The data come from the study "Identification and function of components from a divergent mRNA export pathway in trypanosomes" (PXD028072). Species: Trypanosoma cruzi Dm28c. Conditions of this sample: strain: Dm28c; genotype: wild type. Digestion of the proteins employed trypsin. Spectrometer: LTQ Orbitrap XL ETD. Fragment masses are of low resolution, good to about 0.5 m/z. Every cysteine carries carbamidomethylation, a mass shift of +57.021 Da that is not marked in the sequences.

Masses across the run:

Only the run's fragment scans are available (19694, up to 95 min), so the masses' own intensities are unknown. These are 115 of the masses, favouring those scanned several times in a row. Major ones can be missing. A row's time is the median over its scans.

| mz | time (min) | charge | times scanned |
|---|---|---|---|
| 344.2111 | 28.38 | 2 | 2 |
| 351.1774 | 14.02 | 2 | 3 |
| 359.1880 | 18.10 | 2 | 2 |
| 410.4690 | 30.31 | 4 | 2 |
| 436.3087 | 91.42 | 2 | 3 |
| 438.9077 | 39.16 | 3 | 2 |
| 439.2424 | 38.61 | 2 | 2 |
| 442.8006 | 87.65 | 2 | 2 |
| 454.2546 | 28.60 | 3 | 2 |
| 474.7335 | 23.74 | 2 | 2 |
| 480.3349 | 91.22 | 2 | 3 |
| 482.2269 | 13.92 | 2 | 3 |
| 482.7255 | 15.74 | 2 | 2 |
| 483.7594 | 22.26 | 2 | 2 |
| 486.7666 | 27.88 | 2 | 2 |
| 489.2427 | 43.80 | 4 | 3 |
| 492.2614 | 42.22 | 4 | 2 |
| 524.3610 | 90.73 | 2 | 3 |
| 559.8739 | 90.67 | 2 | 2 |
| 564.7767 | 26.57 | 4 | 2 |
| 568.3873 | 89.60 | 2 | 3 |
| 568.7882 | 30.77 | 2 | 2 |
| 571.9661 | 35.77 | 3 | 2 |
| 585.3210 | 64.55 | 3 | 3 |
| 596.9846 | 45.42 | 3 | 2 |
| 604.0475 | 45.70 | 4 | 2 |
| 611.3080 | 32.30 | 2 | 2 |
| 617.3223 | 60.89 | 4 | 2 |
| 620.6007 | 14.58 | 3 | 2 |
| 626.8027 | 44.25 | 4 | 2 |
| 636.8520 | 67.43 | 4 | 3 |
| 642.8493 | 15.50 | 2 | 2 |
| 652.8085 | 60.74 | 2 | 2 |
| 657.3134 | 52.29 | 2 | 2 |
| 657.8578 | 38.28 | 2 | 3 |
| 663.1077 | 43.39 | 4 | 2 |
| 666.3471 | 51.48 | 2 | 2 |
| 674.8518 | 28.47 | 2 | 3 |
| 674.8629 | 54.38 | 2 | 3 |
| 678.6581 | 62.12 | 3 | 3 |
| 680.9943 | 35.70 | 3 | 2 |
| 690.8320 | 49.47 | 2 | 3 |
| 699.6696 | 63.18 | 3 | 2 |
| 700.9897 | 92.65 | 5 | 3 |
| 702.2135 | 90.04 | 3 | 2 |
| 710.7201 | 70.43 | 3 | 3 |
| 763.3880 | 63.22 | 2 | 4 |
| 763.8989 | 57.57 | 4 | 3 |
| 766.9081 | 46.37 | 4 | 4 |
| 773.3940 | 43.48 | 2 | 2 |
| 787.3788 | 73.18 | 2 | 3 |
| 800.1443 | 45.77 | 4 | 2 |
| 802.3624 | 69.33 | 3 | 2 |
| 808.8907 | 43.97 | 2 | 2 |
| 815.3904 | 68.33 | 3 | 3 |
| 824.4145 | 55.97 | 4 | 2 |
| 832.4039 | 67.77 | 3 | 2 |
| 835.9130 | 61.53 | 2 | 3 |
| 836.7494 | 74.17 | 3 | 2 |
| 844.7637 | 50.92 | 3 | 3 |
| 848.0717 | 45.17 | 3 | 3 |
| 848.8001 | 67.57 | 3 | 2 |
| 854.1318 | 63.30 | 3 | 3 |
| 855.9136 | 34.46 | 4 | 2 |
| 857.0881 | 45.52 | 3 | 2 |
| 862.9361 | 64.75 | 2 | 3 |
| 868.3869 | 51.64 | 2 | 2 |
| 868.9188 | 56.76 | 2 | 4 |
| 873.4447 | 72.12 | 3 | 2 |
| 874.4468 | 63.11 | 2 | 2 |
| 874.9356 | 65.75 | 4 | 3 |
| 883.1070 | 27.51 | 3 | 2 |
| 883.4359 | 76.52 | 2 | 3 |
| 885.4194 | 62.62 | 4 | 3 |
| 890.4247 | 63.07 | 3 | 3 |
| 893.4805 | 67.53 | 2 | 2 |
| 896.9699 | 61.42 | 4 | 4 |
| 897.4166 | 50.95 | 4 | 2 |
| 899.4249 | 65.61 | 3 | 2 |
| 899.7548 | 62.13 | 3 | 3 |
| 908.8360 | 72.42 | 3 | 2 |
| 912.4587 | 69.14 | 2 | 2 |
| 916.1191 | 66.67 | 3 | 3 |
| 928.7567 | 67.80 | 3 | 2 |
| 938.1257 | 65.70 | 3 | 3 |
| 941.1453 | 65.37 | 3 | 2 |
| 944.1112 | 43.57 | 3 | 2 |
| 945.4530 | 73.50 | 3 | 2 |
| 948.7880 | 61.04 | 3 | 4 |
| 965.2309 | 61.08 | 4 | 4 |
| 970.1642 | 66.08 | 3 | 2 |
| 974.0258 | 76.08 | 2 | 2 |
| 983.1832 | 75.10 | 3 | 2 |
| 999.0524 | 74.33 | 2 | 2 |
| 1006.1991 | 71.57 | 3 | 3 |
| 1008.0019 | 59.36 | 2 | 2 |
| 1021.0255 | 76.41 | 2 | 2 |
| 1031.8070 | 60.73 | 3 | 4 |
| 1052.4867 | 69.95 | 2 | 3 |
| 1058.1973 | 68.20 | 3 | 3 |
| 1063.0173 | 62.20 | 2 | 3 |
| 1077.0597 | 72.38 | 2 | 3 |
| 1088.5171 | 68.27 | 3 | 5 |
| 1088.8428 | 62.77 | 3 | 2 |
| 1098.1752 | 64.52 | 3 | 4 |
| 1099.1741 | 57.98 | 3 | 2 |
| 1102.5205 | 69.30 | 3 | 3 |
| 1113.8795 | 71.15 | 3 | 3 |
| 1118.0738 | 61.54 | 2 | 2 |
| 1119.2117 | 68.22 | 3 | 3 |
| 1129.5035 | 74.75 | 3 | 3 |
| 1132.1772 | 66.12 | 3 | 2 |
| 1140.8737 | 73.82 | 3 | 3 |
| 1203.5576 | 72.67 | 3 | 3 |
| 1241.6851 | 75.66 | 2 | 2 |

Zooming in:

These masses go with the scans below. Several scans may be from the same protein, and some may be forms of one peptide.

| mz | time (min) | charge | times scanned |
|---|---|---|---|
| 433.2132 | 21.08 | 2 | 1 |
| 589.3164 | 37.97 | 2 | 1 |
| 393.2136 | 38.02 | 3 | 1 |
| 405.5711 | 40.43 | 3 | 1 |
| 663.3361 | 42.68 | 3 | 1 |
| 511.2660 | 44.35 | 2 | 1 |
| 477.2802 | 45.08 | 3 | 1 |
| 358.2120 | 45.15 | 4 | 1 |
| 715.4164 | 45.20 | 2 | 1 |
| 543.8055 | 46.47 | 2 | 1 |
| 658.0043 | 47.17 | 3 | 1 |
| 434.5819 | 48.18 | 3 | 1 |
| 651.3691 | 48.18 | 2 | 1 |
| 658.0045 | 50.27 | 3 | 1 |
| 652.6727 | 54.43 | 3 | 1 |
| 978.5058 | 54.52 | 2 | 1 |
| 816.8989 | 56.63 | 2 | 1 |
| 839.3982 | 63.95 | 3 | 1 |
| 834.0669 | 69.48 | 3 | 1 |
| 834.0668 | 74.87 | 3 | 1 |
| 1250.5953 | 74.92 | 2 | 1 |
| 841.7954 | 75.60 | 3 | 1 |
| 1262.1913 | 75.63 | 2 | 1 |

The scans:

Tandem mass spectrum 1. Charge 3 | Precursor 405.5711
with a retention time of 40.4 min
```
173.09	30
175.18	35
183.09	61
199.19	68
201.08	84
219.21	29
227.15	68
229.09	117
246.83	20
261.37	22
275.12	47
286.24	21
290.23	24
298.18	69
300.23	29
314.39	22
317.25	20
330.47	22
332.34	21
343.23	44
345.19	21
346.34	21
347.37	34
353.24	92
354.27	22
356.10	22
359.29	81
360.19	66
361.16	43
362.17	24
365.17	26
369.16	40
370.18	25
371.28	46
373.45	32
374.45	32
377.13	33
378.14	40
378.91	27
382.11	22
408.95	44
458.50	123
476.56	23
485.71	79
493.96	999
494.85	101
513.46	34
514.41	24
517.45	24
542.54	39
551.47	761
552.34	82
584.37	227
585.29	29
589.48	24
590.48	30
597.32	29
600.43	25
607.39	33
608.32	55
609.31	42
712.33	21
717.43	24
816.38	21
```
Fragment matches:
y2+ +KK 275.12
y4+ +IE 517.45
y6+ +AE 717.43
y6++ 359.29
y8++ +VV 458.50
y9++ +A 493.96
y10++ +D 551.47
b2+ +LD 229.09
b3+ +A 300.23
a2+ 201.08
Proposed sequence: LDAVVAEIEKK
Match confidence: high, 99%
Source protein: Short-chain dehydrogenase (TCDM_14510, V5B6S6)

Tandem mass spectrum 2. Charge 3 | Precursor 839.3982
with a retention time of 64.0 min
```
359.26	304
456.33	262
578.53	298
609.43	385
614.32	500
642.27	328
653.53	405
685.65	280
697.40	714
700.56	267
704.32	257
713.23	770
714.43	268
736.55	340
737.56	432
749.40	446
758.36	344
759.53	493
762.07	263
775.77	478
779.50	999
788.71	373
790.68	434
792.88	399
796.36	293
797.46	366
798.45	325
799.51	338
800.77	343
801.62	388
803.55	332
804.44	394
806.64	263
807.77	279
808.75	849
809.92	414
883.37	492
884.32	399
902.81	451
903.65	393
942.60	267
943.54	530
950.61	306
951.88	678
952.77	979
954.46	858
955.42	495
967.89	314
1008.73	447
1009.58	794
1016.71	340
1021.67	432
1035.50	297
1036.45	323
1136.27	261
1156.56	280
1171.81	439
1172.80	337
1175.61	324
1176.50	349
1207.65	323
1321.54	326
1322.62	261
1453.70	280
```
Fragment matches:
y3+ +LAR 359.26
y6+ +TM[Oxidation]E 736.55
y7+ +M[Oxidation] 883.37
y8+ +A 954.46
y13++ 737.56
y17++ 902.81
y18++ +V 951.88
y19++ +I 1008.73
b6+ 614.32
b7+ +V 713.23
b10+ +TGA 942.60
b15++ 700.56
b22++ 1136.27
b23++ +A 1171.81
y10-H2O+ 1156.56
b8-H2O+ 796.36
y20-NH3++ or y20-H2O++ 1035.50
b7+ 13C 714.43
y8+ 13C 955.42
Proposed sequence: AGDWAIVTGATEGIGYAM[Oxidation]TM[Oxidation]ELAR
Match confidence: fairly high, 90%
Source protein: Short-chain dehydrogenase (TCDM_14510, V5B6S6)

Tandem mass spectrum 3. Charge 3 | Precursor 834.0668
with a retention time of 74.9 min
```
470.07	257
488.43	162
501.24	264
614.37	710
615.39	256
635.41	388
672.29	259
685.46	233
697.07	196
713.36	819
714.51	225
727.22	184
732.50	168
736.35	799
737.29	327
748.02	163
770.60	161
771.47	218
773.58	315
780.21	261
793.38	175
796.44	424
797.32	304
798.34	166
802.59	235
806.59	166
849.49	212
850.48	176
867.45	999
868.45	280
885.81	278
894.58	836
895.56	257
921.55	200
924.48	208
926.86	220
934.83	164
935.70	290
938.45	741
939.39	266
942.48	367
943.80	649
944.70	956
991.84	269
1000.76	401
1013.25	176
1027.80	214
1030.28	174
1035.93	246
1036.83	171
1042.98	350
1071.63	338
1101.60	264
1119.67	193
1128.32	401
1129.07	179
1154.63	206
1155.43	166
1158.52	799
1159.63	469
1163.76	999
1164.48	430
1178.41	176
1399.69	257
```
Against scan 2, the neutral mass is about 15.99 Da lighter. Shared peaks include that scan's b6+, b7+, b10+ and y6+. Moved by the same mass, divided by the ion's charge: that scan's b22++ to 1128.32, b23++ to 1163.76, y7+ to 867.45, y8+ to 938.45, y17++ to 894.58.
Fragment matches:
y4+ 488.43
y5+ +M[Oxidation] 635.41
y6+ +T 736.35
y7+ +M 867.45
y8+ +A 938.45
y9+ +Y 1101.60
y10+ +G 1158.52
y14++ 780.21
y17++ +TGA 894.58
y18++ +V 943.80
y19++ +I 1000.76
y20++ +A 1035.93
y21++ +W 1129.07
b5+ 501.24
b6+ +I 614.37
b7+ +V 713.36
b10+ +TGA 942.48
b15+ 1399.69
b21++ 1071.63
b22++ +L 1128.32
b23++ +A 1163.76
b8-H2O+ 796.44
b10-H2O+ or b19-H2O++ 924.48
b23-H2O++ or b12-H2O+ 1154.63
b7+ 13C 714.51
y6+ 13C 737.29
y7+ 13C 868.45
y8+ 13C 939.39
y10+ 13C 1159.63
Proposed sequence: AGDWAIVTGATEGIGYAMTM[Oxidation]ELAR
Match confidence: high, 98%
Source protein: Short-chain dehydrogenase (TCDM_14510, V5B6S6)

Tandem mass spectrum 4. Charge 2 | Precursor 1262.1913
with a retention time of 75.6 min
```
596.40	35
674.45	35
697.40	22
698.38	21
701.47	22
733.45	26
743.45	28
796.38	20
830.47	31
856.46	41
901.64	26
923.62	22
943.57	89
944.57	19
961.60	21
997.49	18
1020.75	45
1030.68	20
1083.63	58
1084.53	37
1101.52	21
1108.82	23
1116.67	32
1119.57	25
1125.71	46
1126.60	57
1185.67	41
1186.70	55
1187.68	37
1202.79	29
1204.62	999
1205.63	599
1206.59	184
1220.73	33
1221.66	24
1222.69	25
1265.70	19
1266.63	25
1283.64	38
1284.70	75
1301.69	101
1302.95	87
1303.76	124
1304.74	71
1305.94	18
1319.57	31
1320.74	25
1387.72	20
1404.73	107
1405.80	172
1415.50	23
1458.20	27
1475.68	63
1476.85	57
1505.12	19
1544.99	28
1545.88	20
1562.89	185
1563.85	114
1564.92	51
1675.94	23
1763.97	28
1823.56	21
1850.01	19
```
Fragment matches:
y7+ 697.40
y9+ +LL 923.62
y12+ +PSP 1204.62
y13+ +V 1303.76
y14+ +T 1404.73
y16+ +SA 1562.89
y17+ +I 1675.94
y19+ +SS 1850.01
b7+ 674.45
b10+ +SSI 961.60
b12+ +SA 1119.57
b13+ +T 1220.73
y12-H2O+ 1186.70
y14-NH3+ 1387.72
b8-H2O+ 743.45
b9-H2O+ 830.47
b10-H2O+ 943.57
b12-H2O+ 1101.52
b14-H2O+ 1301.69
a8+ 733.45
b10-H2O+ 13C 944.57
y12+ 13C 1205.63
b13+ 13C 1221.66
y13+ 13C 1304.74
y16+ 13C 1563.85
Proposed sequence: SGGIVFLSSISATVPSPLLSAYAGTK
Match confidence: fairly high, 90%
Source protein: Short-chain dehydrogenase (TCDM_14510, V5B6S6)

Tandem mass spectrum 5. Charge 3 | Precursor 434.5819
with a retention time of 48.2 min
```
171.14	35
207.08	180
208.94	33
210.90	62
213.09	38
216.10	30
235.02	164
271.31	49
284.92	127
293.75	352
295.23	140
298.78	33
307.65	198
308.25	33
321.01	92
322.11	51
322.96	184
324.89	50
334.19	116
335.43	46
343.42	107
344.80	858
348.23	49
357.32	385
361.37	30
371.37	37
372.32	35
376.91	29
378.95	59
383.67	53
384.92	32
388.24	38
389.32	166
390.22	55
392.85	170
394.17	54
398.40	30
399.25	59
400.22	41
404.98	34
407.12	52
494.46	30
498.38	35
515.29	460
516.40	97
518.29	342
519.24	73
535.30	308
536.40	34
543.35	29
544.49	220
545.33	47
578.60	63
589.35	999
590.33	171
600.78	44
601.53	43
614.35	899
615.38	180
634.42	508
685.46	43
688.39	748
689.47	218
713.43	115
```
Fragment matches:
y3+ +IEK 389.32
y4+ +E 518.29
y5+ +A 589.35
y5++ 295.23
y6+ +V 688.39
y6++ 344.80
b2+ +SK 216.10
b5+ +LDA 515.29
b6+ +V 614.35
b6++ 307.65
b7+ +V 713.43
b7++ 357.32
b8++ +A 392.85
y3+ 13C 390.22
b5+ 13C 516.40
y4+ 13C 519.24
y5+ 13C 590.33
b6+ 13C 615.38
y6+ 13C 689.47
Proposed sequence: SKLDAVVAEIEK
Match confidence: high, 99%
Source protein: Short-chain dehydrogenase (TCDM_14510, V5B6S6)

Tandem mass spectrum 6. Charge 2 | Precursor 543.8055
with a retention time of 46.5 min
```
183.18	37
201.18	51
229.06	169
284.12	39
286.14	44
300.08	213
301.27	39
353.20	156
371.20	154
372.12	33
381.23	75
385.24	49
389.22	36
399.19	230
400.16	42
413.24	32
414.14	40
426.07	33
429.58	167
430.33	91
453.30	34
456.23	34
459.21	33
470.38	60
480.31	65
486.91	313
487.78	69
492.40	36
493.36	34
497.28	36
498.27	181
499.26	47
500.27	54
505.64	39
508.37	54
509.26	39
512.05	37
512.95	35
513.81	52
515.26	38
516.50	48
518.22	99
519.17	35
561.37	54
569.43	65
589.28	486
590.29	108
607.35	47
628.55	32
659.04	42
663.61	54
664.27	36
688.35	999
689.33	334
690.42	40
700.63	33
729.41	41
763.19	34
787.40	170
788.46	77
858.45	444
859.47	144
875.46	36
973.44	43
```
Relative to scan 1, this peptide measures about 128.10 Da lighter. The peaks in common include scan 1's b2+ and b3+. Shifted by that mass, divided by the ion's charge: scan 1's y4+ to 389.22 (y3+ here), y6+ to 589.28 (y5+ here), y9++ to 429.58 (y8++ here).
Fragment matches:
y3+ +IEK 389.22
y4+ +E 518.22
y5+ +A 589.28
y6+ +V 688.35
y7+ +V 787.40
y8+ +A 858.45
y8++ 429.58
y9+ +D 973.44
b2+ +LD 229.06
b3+ +A 300.08
b4+ +V 399.19
b5+ +V 498.27
b6+ +A 569.43
y4-H2O+ 500.27
b4-H2O+ 381.23
b5-H2O+ 480.31
a2+ 201.18
a4+ or y3-H2O+ 371.20
b4+ 13C 400.16
b5+ 13C 499.26
y4+ 13C 519.17
y5+ 13C 590.29
y6+ 13C 689.33
y7+ 13C 788.46
y8+ 13C 859.47
Proposed sequence: LDAVVAEIEK
Match confidence: high, 99%
Source protein: Short-chain dehydrogenase (TCDM_14510, V5B6S6)

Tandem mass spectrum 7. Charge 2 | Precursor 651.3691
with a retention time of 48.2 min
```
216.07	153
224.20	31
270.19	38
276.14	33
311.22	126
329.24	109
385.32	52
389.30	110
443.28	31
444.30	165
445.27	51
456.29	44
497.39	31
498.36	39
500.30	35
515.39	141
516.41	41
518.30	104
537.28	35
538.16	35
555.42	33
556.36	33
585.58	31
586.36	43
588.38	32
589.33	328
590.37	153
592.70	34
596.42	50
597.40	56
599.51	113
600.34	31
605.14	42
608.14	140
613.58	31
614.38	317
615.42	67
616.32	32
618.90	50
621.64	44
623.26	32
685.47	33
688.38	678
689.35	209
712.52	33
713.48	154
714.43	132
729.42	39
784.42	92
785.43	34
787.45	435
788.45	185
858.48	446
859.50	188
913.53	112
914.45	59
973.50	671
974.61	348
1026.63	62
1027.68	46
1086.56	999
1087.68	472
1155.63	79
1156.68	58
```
The same neutral mass as scan 5, in a different charge state and at about the same time. Shared peaks include scan 5's b2+, b5+, b6+, b7+, y3+, y4+, y5+ and y6+.
Fragment matches:
y2+ +EK 276.14
y3+ +I 389.30
y4+ +E 518.30
y5+ +A 589.33
y6+ +V 688.38
y7+ +V 787.45
y8+ +A 858.48
y9+ +D 973.50
y10+ +L 1086.56
y11++ +K 608.14
b2+ +SK 216.07
b3+ +L 329.24
b4+ +D 444.30
b5+ +A 515.39
b6+ +V 614.38
b7+ +V 713.48
b8+ +A 784.42
b9+ +E 913.53
b10+ +I 1026.63
b11+ +E 1155.63
y4-H2O+ 500.30
b3-H2O+ 311.22
b5-H2O+ 497.39
b5-NH3+ 498.36
b6-H2O+ 596.42
b6-NH3+ 597.40
a6+ 586.36
a7+ 685.47
b4+ 13C 445.27
b5+ 13C 516.41
y5+ 13C 590.37
b6+ 13C 615.42
y6+ 13C 689.35
b8+ 13C 785.43
y7+ 13C 788.45
y8+ 13C 859.50
b9+ 13C 914.45
y9+ 13C 974.61
b10+ 13C 1027.68
y10+ 13C 1087.68
b11+ 13C 1156.68
Proposed sequence: SKLDAVVAEIEK
Match confidence: high, 99%
Source protein: Short-chain dehydrogenase (TCDM_14510, V5B6S6)

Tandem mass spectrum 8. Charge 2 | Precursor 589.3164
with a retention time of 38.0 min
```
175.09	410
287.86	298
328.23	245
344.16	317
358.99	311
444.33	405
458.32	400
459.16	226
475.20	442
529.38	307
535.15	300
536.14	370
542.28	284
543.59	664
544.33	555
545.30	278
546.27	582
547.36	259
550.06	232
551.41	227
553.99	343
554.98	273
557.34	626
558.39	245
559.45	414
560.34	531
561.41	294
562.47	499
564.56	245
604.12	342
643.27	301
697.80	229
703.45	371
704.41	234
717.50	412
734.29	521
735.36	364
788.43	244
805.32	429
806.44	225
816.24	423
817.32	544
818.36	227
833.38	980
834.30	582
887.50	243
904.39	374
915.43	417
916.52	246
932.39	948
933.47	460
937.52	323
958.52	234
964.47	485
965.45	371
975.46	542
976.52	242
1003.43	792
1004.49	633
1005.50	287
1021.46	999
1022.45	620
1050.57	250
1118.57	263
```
Fragment matches:
y1+ +R 175.09
y4+ +VVA 444.33
y6+ +VC 703.45
y7+ +N 817.32
y8+ +F 964.47
y9+ +G 1021.46
b4+ 475.20
b5++ +V 287.86
b6+ +C 734.29
b7+ +V 833.38
b8+ +V 932.39
b9+ +A 1003.43
y3-NH3+ 328.23
b3-NH3+ 344.16
y7+ 13C 818.36
b7+ 13C 834.30
b8+ 13C 933.47
y8+ 13C 965.45
b9+ 13C 1004.49
y9+ 13C 1022.45
Proposed sequence: RGFNVCVVAR
Match confidence: high, 99%
Source protein: Short-chain dehydrogenase (TCDM_14510, V5B6S6)

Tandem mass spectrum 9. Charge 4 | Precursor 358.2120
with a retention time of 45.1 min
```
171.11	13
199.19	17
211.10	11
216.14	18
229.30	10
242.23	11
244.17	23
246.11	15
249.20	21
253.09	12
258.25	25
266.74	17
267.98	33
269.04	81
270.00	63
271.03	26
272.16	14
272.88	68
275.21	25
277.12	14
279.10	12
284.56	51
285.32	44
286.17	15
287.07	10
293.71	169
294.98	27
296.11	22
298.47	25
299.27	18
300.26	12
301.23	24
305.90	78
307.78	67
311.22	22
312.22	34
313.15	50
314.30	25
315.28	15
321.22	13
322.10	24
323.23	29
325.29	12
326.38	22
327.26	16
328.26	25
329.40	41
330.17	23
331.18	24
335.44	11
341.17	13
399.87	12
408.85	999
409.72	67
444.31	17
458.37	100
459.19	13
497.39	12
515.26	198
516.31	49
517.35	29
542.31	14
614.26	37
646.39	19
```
Relative to scan 5, this peptide measures about 128.10 Da heavier. The peaks in common include scan 5's b5+, b6+ and b6++. Moved by the same mass, divided by the ion's charge: scan 5's y6++ to 408.85 (y7++ here).
Fragment matches:
y2+ +KK 275.21
y7++ 408.85
y8++ +V 458.37
b5+ 515.26
b6+ +V 614.26
b6++ 307.78
b3-H2O+ 311.22
b3-NH3+ 312.22
a3+ 301.23
b5+ 13C 516.31
Proposed sequence: SKLDAVVAEIEKK
Match confidence: high, 99%
Source protein: Short-chain dehydrogenase (TCDM_14510, V5B6S6)

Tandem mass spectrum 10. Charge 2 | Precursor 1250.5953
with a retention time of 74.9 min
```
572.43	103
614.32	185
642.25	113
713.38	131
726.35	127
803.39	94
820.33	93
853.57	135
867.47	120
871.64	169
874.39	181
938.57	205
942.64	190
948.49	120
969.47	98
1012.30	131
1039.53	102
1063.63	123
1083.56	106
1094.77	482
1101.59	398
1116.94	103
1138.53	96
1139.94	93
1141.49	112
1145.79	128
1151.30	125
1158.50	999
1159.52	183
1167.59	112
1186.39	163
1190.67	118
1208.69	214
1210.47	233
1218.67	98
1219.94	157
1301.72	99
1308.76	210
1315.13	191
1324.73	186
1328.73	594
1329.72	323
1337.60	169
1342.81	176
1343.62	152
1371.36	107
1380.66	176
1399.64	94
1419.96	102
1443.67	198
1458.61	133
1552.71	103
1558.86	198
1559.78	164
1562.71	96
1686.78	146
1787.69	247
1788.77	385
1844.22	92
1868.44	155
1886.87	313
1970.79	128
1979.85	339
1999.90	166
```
Same neutral mass as scan 3, in a different charge state and at about the same time. A modification may sit on another residue here, which would move the fragments between the two sites. Recurring here: scan 3's b6+, b7+, b10+, b15+, y7+, y8+, y9+ and y10+.
Fragment matches:
y7+ 867.47
y8+ +A 938.57
y9+ +Y 1101.59
y10+ +G 1158.50
y12+ +GI 1328.73
y14+ +TE 1558.86
y16+ +GA 1686.78
y17+ +T 1787.69
y18+ +V 1886.87
y19+ +I 1999.90
b6+ 614.32
b7+ +V 713.38
b9+ +TG 871.64
b10+ +A 942.64
b14+ 1342.81
b15+ +G 1399.64
b16+ +Y 1562.71
y9-H2O+ 1083.56
y10-NH3+ 1141.49
b9-H2O+ 853.57
b14-H2O+ 1324.73
y10+ 13C 1159.52
y12+ 13C 1329.72
b14+ 13C 1343.62
y14+ 13C 1559.78
Proposed sequence: AGDWAIVTGATEGIGYAM[Oxidation]TMELAR
Match confidence: low, 60%
Close rivals: AGDWAIVTGATEGIGYAMTM[Oxidation]ELAR (very low, 35%)
These differ only in where the modification sits.
Source protein: Short-chain dehydrogenase (TCDM_14510, V5B6S6)

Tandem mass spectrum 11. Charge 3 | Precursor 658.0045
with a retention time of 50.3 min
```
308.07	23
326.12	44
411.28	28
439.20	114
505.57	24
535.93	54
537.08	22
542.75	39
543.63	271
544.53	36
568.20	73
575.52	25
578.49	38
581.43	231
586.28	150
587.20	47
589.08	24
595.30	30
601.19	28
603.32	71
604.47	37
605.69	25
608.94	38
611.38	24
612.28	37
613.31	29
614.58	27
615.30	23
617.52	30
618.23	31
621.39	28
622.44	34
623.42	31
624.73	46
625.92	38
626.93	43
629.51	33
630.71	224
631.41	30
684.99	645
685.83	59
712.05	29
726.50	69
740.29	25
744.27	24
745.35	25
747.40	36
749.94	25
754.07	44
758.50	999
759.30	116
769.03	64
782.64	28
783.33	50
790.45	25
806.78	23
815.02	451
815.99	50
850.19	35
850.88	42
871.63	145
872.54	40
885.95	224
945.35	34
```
Fragment matches:
y5+ 603.32
y13++ 684.99
y14++ +M[Oxidation] 758.50
y15++ +L 815.02
y15+++ 543.63
y16++ +L 871.63
b4-H2O+ 439.20
b11++ or y16+++ 581.43
b5-H2O+ or y5-NH3+ 586.28
Proposed sequence: ETLLM[Oxidation]VNAAAMAHQTLNK
Match confidence: fairly high, 85%
Close rivals: ETLLMVNAAAM[Oxidation]AHQTLNK (very low, 5%)
These differ only in where the modification sits.
Source protein: Short-chain dehydrogenase (TCDM_14510, V5B6S6)

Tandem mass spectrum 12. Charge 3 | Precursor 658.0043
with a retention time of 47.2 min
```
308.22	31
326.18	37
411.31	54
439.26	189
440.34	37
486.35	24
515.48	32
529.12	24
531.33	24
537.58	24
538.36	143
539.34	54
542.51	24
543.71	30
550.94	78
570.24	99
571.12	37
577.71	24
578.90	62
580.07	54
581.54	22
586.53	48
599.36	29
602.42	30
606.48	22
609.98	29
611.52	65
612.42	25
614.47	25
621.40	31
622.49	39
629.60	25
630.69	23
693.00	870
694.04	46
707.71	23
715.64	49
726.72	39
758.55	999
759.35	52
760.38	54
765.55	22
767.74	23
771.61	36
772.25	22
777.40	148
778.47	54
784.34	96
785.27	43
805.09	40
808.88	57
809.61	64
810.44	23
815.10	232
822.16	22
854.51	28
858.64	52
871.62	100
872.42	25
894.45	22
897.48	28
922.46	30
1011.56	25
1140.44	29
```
The same precursor as scan 11, but 3 min earlier. A modification may sit on another residue here, which would move the fragments between the two sites. The peaks in common include that scan's y14++, y15++ and y16++.
Fragment matches:
y10++ 550.94
y13++ +VNA 693.00
y14++ +M 758.55
y15++ +L 815.10
y16++ +L 871.62
b3-H2O+ 326.18
b4-H2O+ 439.26
b5-H2O+ 570.24
b7-NH3+ 784.34
b4-H2O+ 13C 440.34
b5-H2O+ 13C 571.12
b7-NH3+ 13C 785.27
Proposed sequence: ETLLMVNAAAM[Oxidation]AHQTLNK
Match confidence: fairly high, 90%
Source protein: Short-chain dehydrogenase (TCDM_14510, V5B6S6)

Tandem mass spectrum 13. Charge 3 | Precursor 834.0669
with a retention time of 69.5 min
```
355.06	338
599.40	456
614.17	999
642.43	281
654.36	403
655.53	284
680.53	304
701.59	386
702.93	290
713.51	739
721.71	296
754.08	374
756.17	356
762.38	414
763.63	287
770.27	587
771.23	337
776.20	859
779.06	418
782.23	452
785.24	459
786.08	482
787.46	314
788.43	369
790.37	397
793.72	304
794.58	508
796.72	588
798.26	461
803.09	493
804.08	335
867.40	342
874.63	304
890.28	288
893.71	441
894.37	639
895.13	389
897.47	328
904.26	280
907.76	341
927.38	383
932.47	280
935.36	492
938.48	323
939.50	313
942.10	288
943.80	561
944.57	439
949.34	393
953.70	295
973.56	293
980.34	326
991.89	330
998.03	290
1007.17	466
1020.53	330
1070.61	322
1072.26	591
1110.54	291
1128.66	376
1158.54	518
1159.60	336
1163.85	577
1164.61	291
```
The same precursor as scan 3, but 5 min earlier. A modification may sit on another residue here, which would move the fragments between the two sites. Shared peaks include scan 3's b6+, b7+, b23++, y7+, y8+, y10+ and y17++.
Fragment matches:
y7+ 867.40
y8+ +A 938.48
y10+ +GY 1158.54
y17++ 894.37
b6+ 614.17
b7+ +V 713.51
b16++ 782.23
b20++ 1007.17
b23++ +ELA 1163.85
b19-H2O++ 932.47
b20-H2O++ 998.03
y10+ 13C 1159.60
Proposed sequence: AGDWAIVTGATEGIGYAM[Oxidation]TMELAR
Match confidence: medium, 65%
Close rivals: AGDWAIVTGATEGIGYAMTM[Oxidation]ELAR (very low, 25%)
These differ only in where the modification sits.
Source protein: Short-chain dehydrogenase (TCDM_14510, V5B6S6)

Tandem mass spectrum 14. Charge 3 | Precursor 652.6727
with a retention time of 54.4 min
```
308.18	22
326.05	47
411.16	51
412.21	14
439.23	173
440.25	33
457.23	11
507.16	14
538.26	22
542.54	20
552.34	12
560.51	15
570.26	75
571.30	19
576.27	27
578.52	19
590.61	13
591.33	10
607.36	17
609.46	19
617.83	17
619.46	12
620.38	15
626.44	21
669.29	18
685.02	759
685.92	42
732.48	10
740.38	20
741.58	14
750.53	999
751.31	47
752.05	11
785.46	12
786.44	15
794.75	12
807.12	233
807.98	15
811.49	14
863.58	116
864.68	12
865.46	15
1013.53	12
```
Compared with scan 12, the neutral mass is about 15.99 Da lighter. Shifted by that mass, divided by the ion's charge: scan 12's y13++ to 685.02, y14++ to 750.53, y15++ to 807.12, y16++ to 863.58.
Fragment matches:
y13++ 685.02
y14++ +M 750.53
y15++ +L 807.12
y15+++ 538.26
y16++ +L 863.58
y16+++ 576.27
y12-H2O++ 626.44
b3-H2O+ 326.05
b4-H2O+ 439.23
b4-H2O+ 13C 440.25
Proposed sequence: ETLLMVNAAAMAHQTLNK
Match confidence: high, 99%
Source protein: Short-chain dehydrogenase (TCDM_14510, V5B6S6)

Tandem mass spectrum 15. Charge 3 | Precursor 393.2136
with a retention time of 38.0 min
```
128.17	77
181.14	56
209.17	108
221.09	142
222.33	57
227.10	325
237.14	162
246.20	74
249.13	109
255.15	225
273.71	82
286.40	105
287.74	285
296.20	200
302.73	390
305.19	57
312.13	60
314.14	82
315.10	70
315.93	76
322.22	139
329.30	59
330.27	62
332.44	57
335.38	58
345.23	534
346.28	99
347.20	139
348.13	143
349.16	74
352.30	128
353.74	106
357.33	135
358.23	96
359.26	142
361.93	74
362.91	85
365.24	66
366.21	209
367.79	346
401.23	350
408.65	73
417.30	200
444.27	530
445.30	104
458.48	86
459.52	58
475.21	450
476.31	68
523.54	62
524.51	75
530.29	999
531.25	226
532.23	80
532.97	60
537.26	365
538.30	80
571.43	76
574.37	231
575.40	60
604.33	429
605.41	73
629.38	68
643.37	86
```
Same neutral mass as scan 8, in a different charge state and at about the same time. The peaks in common include scan 8's b4+, b5++ and y4+.
Fragment matches:
y2+ +AR 246.20
y3+ +V 345.23
y4+ +V 444.27
y5+ +C 604.33
y5++ 302.73
y6++ +V 352.30
b3++ +RGF 181.14
b4+ +N 475.21
b5+ +V 574.37
b5++ 287.74
b6++ +C 367.79
b7++ +V 417.30
y4+ 13C 445.30
b4+ 13C 476.31
b5+ 13C 575.40
y5+ 13C 605.41
Proposed sequence: RGFNVCVVAR
Match confidence: high, 98%
Source protein: Short-chain dehydrogenase (TCDM_14510, V5B6S6)

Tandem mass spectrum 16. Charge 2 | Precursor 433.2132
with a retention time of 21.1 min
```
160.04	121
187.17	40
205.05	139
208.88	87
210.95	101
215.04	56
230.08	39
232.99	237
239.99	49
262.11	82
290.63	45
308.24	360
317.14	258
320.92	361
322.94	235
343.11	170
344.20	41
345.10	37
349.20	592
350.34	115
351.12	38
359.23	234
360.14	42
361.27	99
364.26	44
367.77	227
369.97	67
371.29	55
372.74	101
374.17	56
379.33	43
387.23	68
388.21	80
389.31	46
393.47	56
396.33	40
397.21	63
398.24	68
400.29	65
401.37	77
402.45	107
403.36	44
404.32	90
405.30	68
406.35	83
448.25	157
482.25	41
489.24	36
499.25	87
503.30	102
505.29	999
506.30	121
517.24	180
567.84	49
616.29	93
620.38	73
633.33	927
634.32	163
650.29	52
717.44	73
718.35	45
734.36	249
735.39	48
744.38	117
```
Fragment matches:
y2+ +SR 262.11
y3+ +S 349.20
y4+ +V 448.25
y5+ +G 505.29
y6+ +Q 633.33
y6++ 317.14
y7+ +T 734.36
y7++ 367.77
b2+ +MT 232.99
b3+ +Q 361.27
b5+ +GV 517.24
y6-NH3+ 616.29
y6-H2O++ 308.24
y7-NH3+ 717.44
b2-H2O+ 215.04
b3-H2O+ 343.11
b5-H2O+ 499.25
a2+ 205.05
a5+ 489.24
y3+ 13C 350.34
y5+ 13C 506.30
y6+ 13C 634.32
y7-NH3+ 13C 718.35
y7+ 13C 735.39
Proposed sequence: MTQGVSSR
Match confidence: high, 99%
Source protein: Short-chain dehydrogenase (TCDM_14510, V5B6S6)

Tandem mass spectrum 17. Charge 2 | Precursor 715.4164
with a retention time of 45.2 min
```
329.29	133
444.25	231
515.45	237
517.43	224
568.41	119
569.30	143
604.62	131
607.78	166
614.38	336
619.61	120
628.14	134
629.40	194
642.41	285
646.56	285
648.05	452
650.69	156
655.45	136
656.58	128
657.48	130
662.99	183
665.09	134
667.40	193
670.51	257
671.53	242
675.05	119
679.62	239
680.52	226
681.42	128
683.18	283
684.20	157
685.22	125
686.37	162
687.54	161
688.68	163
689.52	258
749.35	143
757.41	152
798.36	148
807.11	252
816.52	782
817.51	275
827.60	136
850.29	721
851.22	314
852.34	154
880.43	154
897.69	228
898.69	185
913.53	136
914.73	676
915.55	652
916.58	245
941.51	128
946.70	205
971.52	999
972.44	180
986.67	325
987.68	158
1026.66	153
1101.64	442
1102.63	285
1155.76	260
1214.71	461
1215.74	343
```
Against scan 5, the neutral mass is about 128.09 Da heavier. The peaks in common include that scan's b5+ and b6+. Shifted by that mass: that scan's y3+ to 517.43 (y4+ here), y4+ to 646.56 (y5+ here), y6+ to 816.52 (y7+ here).
Fragment matches:
y4+ 517.43
y5+ +E 646.56
y7+ +VA 816.52
y8+ +V 915.55
y9+ +A 986.67
y10+ +D 1101.64
y11+ +L 1214.71
b3+ +SKL 329.29
b4+ +D 444.25
b5+ +A 515.45
b6+ +V 614.38
b9+ +VAE 913.53
b10+ +I 1026.66
b11+ +E 1155.76
y5-NH3+ 629.40
y7+ 13C 817.51
y8+ 13C 916.58
y9+ 13C 987.68
y10+ 13C 1102.63
y11+ 13C 1215.74
Proposed sequence: SKLDAVVAEIEKK
Match confidence: high, 99%
Source protein: Short-chain dehydrogenase (TCDM_14510, V5B6S6)

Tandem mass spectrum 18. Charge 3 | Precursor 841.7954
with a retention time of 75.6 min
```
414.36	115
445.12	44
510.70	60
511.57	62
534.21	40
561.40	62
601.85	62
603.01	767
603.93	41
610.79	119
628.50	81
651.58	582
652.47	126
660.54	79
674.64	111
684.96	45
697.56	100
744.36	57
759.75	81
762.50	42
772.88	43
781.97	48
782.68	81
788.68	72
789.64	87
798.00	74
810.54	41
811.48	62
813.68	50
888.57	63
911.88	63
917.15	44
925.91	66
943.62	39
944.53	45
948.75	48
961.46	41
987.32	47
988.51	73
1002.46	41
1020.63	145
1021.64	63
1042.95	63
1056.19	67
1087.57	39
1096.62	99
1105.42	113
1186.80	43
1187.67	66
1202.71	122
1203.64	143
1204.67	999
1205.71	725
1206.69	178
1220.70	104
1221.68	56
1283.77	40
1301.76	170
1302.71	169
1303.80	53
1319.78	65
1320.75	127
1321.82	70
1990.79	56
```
Same neutral mass as scan 4, at another charge and at about the same time. Shared peaks include that scan's b7+, b10+, b13+, y7+ and y12+.
Fragment matches:
y7+ 697.56
y8+ +L 810.54
y10+ +PL 1020.63
y12+ +PS 1204.67
y12++ 603.01
y16++ 781.97
y19++ +SSI 925.91
y22++ +VFL 1105.42
b5+ 414.36
b6+ +F 561.40
b7+ +L 674.64
b10+ +SSI 961.46
b13+ +SAT 1220.70
b13++ 610.79
b14+ +V 1319.78
b14++ 660.54
y12-H2O+ 1186.80
y12-NH3+ 1187.67
b10-H2O+ 943.62
b13-H2O+ 1202.71
b14-H2O+ 1301.76
b14-H2O++ 651.58
b20-H2O++ 948.75
y10+ 13C 1021.64
y12+ 13C 1205.71
b13+ 13C 1221.68
b14-H2O+ 13C 1302.71
Proposed sequence: SGGIVFLSSISATVPSPLLSAYAGTK
Match confidence: fairly high, 90%
Source protein: Short-chain dehydrogenase (TCDM_14510, V5B6S6)

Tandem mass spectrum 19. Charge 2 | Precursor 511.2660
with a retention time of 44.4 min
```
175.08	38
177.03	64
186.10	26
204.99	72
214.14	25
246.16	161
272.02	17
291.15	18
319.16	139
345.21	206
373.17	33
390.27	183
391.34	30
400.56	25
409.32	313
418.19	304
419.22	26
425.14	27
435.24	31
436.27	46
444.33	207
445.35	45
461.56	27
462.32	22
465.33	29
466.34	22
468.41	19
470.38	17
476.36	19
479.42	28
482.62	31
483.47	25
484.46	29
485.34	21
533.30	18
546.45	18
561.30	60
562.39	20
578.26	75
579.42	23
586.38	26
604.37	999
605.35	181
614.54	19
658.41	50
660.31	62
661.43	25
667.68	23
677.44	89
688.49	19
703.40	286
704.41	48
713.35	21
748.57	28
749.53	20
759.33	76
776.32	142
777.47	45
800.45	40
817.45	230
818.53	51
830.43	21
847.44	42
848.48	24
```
Compared with scan 8, the neutral mass is about 156.10 Da lighter. The peaks in common include that scan's y1+, y4+, y6+ and y7+. Moved by the same mass: that scan's b4+ to 319.16 (b3+ here), b6+ to 578.26 (b5+ here), b7+ to 677.44 (b6+ here), b8+ to 776.32 (b7+ here), b9+ to 847.44 (b8+ here).
Fragment matches:
y1+ +R 175.08
y2+ +A 246.16
y3+ +V 345.21
y4+ +V 444.33
y5+ +C 604.37
y6+ +V 703.40
y7+ +N 817.45
y7++ 409.32
b3+ +GFN 319.16
b4+ +V 418.19
b5+ +C 578.26
b6+ +V 677.44
b7+ +V 776.32
b8+ +A 847.44
y7-NH3+ 800.45
b5-NH3+ 561.30
b6-NH3+ 660.31
b7-NH3+ 759.33
b8-NH3+ 830.43
a2+ 177.03
a3+ 291.15
a4+ 390.27
b4+ 13C 419.22
y4+ 13C 445.35
b5-NH3+ 13C 562.39
b5+ 13C 579.42
y5+ 13C 605.35
b6-NH3+ 13C 661.43
y6+ 13C 704.41
b7+ 13C 777.47
y7+ 13C 818.53
b8+ 13C 848.48
Proposed sequence: GFNVCVVAR
Match confidence: high, 99%
Source protein: Short-chain dehydrogenase (TCDM_14510, V5B6S6)

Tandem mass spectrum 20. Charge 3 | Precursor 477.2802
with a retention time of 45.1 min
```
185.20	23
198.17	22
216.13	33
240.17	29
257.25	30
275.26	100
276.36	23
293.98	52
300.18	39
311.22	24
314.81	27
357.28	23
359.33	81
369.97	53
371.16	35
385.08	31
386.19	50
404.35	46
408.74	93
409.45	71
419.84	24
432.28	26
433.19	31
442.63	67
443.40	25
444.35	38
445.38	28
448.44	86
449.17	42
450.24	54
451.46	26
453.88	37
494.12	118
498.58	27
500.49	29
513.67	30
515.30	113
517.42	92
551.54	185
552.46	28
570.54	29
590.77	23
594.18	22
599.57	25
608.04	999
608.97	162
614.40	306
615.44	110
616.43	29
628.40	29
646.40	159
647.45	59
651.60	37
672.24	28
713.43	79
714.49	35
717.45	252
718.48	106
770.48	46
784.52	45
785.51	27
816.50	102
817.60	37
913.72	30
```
The same neutral mass as scan 9, at another charge and at about the same time. Recurring here: that scan's b5+, b6+, y2+ and y7++.
Fragment matches:
y2+ +KK 275.26
y3+ +E 404.35
y4+ +I 517.42
y5+ +E 646.40
y6+ +A 717.45
y6++ 359.33
y7+ +V 816.50
y7++ 408.74
y9++ +AV 494.12
y10++ +D 551.54
y11++ +L 608.04
b2+ +SK 216.13
b4+ +LD 444.35
b5+ +A 515.30
b6+ +V 614.40
b7+ +V 713.43
b7++ 357.28
b8+ +A 784.52
y2-H2O+ 257.25
y5-H2O+ 628.40
b2-H2O+ 198.17
b3-H2O+ 311.22
b9-H2O++ or y12+++ 448.44
b6+ 13C 615.44
y5+ 13C 647.45
b7+ 13C 714.49
y6+ 13C 718.48
b8+ 13C 785.51
y7+ 13C 817.60
Proposed sequence: SKLDAVVAEIEKK
Match confidence: high, 99%
Source protein: Short-chain dehydrogenase (TCDM_14510, V5B6S6)

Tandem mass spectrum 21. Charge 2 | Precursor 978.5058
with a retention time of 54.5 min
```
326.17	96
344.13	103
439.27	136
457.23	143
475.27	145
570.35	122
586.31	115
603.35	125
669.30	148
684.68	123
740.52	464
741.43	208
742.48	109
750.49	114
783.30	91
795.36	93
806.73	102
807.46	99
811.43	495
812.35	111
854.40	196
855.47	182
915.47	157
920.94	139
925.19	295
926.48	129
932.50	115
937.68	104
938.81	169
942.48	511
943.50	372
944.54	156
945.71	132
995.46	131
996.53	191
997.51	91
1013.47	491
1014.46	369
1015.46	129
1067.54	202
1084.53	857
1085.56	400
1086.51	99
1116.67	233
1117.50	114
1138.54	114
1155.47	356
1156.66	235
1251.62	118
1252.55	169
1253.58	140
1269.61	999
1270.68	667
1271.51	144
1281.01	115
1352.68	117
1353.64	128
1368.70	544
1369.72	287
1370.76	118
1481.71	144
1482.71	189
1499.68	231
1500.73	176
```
Fragment matches:
y4+ 475.27
y5+ +Q 603.35
y6+ +H 740.52
y7+ +A 811.43
y8+ +M 942.48
y9+ +A 1013.47
y10+ +A 1084.53
y11+ +A 1155.47
y12+ +N 1269.61
y13+ +V 1368.70
y14+ +M 1499.68
y14++ 750.49
b3+ +ETL 344.13
b4+ +L 457.23
b13+ 1353.64
b14+ +Q 1481.71
y5-NH3+ 586.31
y9-H2O+ 995.46
y10-NH3+ 1067.54
y11-NH3+ 1138.54
y12-H2O+ 1251.62
y12-NH3+ 1252.55
y14-NH3+ 1482.71
b3-H2O+ 326.17
b4-H2O+ 439.27
b5-H2O+ 570.35
b6-H2O+ 669.30
b7-H2O+ 783.30
b8-H2O+ 854.40
b9-NH3+ 926.48
b10-H2O+ 996.53
a9+ 915.47
y6+ 13C 741.43
y7+ 13C 812.35
y10+ 13C 1085.56
y11+ 13C 1156.66
y12-NH3+ 13C 1253.58
y12+ 13C 1270.68
y13+ 13C 1369.72
y14+ 13C 1500.73
Proposed sequence: ETLLMVNAAAMAHQTLNK
Match confidence: high, 99%
Source protein: Short-chain dehydrogenase (TCDM_14510, V5B6S6)

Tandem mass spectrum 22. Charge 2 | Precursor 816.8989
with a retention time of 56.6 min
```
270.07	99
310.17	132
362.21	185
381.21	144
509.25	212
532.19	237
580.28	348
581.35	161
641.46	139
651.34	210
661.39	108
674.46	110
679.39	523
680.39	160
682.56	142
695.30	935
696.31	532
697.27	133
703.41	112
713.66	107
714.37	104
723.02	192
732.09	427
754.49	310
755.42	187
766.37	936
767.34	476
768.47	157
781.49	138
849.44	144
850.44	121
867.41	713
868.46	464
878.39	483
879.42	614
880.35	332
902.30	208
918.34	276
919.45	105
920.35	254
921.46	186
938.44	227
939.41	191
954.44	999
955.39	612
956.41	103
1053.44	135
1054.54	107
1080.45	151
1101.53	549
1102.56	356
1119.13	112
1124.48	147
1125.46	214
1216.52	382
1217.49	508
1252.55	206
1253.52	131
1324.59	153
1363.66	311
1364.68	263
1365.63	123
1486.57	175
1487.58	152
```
Fragment matches:
y2+ +YK 310.17
y3+ +A 381.21
y4+ +Q 509.25
y5+ +A 580.28
y6+ +D 695.30
y7+ +A 766.37
y8+ +T 867.41
y9+ +S 954.44
y10+ +F 1101.53
y11+ +D 1216.52
y12+ +F 1363.66
y12++ 682.56
y13++ +V 732.09
y14++ +V 781.49
b3+ +AVV 270.07
b5+ +FD 532.19
b6+ +F 679.39
b9+ +STA 938.44
b10+ +D 1053.44
b11+ +A 1124.48
b12+ +Q 1252.55
b14+ +AY 1486.57
y13-H2O++ 723.02
b6-H2O+ 661.39
b9-H2O+ 920.35
a6+ 651.34
b8-H2O+ or y8-H2O+ 849.44
y5+ 13C 581.35
b6+ 13C 680.39
y6+ 13C 696.31
y7+ 13C 767.34
y8+ 13C 868.46
b9-H2O+ 13C 921.46
y9+ 13C 955.39
b10+ 13C 1054.54
y10+ 13C 1102.56
b12+ 13C 1253.52
y12+ 13C 1364.68
b14+ 13C 1487.58
Proposed sequence: AVVFDFSTADAQAYK
Match confidence: high, 99%
Source protein: Short-chain dehydrogenase (TCDM_14510, V5B6S6)

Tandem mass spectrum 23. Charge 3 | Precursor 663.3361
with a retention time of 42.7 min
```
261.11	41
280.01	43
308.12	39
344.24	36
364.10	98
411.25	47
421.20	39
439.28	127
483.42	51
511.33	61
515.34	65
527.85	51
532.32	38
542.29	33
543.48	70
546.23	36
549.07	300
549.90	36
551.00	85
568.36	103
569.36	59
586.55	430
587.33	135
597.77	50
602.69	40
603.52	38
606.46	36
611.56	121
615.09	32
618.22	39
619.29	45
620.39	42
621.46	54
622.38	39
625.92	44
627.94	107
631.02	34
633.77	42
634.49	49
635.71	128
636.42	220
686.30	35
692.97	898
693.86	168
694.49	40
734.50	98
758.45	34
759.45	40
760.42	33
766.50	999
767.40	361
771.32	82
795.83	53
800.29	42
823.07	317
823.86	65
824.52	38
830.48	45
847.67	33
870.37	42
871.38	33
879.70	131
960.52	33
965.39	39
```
Against scan 11, this peptide measures about 15.99 Da heavier. Moved by the same mass, divided by the ion's charge: scan 11's y13++ to 692.97, y14++ to 766.50, y15++ to 823.07, y15+++ to 549.07, y16++ to 879.70.
Fragment matches:
y2+ +NK 261.11
y9++ 515.34
y10++ +A 551.00
y11++ +A 586.55
y13++ +VN 692.97
y14++ +M[Oxidation] 766.50
y15++ +L 823.07
y15+++ 549.07
y16++ +L 879.70
b3+ +ETL 344.24
b4-H2O+ 439.28
Proposed sequence: ETLLM[Oxidation]VNAAAM[Oxidation]AHQTLNK
Match confidence: fairly high, 90%
Source protein: Short-chain dehydrogenase (TCDM_14510, V5B6S6)

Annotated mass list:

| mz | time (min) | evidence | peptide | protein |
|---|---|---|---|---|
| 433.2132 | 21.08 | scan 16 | MTQGVSSR | Short-chain dehydrogenase (V5B6S6) |
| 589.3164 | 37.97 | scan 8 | RGFNVCVVAR | Short-chain dehydrogenase (V5B6S6) |
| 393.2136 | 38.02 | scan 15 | RGFNVCVVAR | Short-chain dehydrogenase (V5B6S6) |
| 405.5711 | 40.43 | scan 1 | LDAVVAEIEKK | Short-chain dehydrogenase (V5B6S6) |
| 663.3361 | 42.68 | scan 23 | ETLLM[Oxidation]VNAAAM[Oxidation]AHQTLNK | Short-chain dehydrogenase (V5B6S6) |
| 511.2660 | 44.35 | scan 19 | GFNVCVVAR | Short-chain dehydrogenase (V5B6S6) |
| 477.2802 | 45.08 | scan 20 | SKLDAVVAEIEKK | Short-chain dehydrogenase (V5B6S6) |
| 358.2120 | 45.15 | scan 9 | SKLDAVVAEIEKK | Short-chain dehydrogenase (V5B6S6) |
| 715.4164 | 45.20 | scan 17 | SKLDAVVAEIEKK | Short-chain dehydrogenase (V5B6S6) |
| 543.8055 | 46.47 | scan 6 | LDAVVAEIEK | Short-chain dehydrogenase (V5B6S6) |
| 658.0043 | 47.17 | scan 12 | ETLLMVNAAAM[Oxidation]AHQTLNK | Short-chain dehydrogenase (V5B6S6) |
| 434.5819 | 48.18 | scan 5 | SKLDAVVAEIEK | Short-chain dehydrogenase (V5B6S6) |
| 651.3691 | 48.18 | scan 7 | SKLDAVVAEIEK | Short-chain dehydrogenase (V5B6S6) |
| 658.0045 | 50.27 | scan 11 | ETLLM[Oxidation]VNAAAMAHQTLNK (site uncertain) | Short-chain dehydrogenase (V5B6S6) |
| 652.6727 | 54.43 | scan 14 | ETLLMVNAAAMAHQTLNK | Short-chain dehydrogenase (V5B6S6) |
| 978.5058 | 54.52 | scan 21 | ETLLMVNAAAMAHQTLNK | Short-chain dehydrogenase (V5B6S6) |
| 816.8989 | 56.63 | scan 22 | AVVFDFSTADAQAYK | Short-chain dehydrogenase (V5B6S6) |
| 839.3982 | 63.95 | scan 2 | AGDWAIVTGATEGIGYAM[Oxidation]TM[Oxidation]ELAR | Short-chain dehydrogenase (V5B6S6) |
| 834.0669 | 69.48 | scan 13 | AGDWAIVTGATEGIGYAM[Oxidation]TMELAR (site uncertain) | Short-chain dehydrogenase (V5B6S6) |
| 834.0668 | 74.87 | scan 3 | AGDWAIVTGATEGIGYAMTM[Oxidation]ELAR | Short-chain dehydrogenase (V5B6S6) |
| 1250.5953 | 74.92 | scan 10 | AGDWAIVTGATEGIGYAM[Oxidation]TMELAR (site uncertain) | Short-chain dehydrogenase (V5B6S6) |
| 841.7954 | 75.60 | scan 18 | SGGIVFLSSISATVPSPLLSAYAGTK | Short-chain dehydrogenase (V5B6S6) |
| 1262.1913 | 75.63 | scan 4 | SGGIVFLSSISATVPSPLLSAYAGTK | Short-chain dehydrogenase (V5B6S6) |

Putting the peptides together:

- Scans 1, 2, 3, 4, 5, 6, 7, 8, 9, 10, 11, 12, 13, 14, 15, 16, 17, 18, 19, 20, 21, 22 and 23: 11 peptides of Short-chain dehydrogenase (TCDM_14510, V5B6S6). These scans cover residues 44-77, 80-92, 98-112, 175-200, 233-240 and 244-261 of its 310 residues.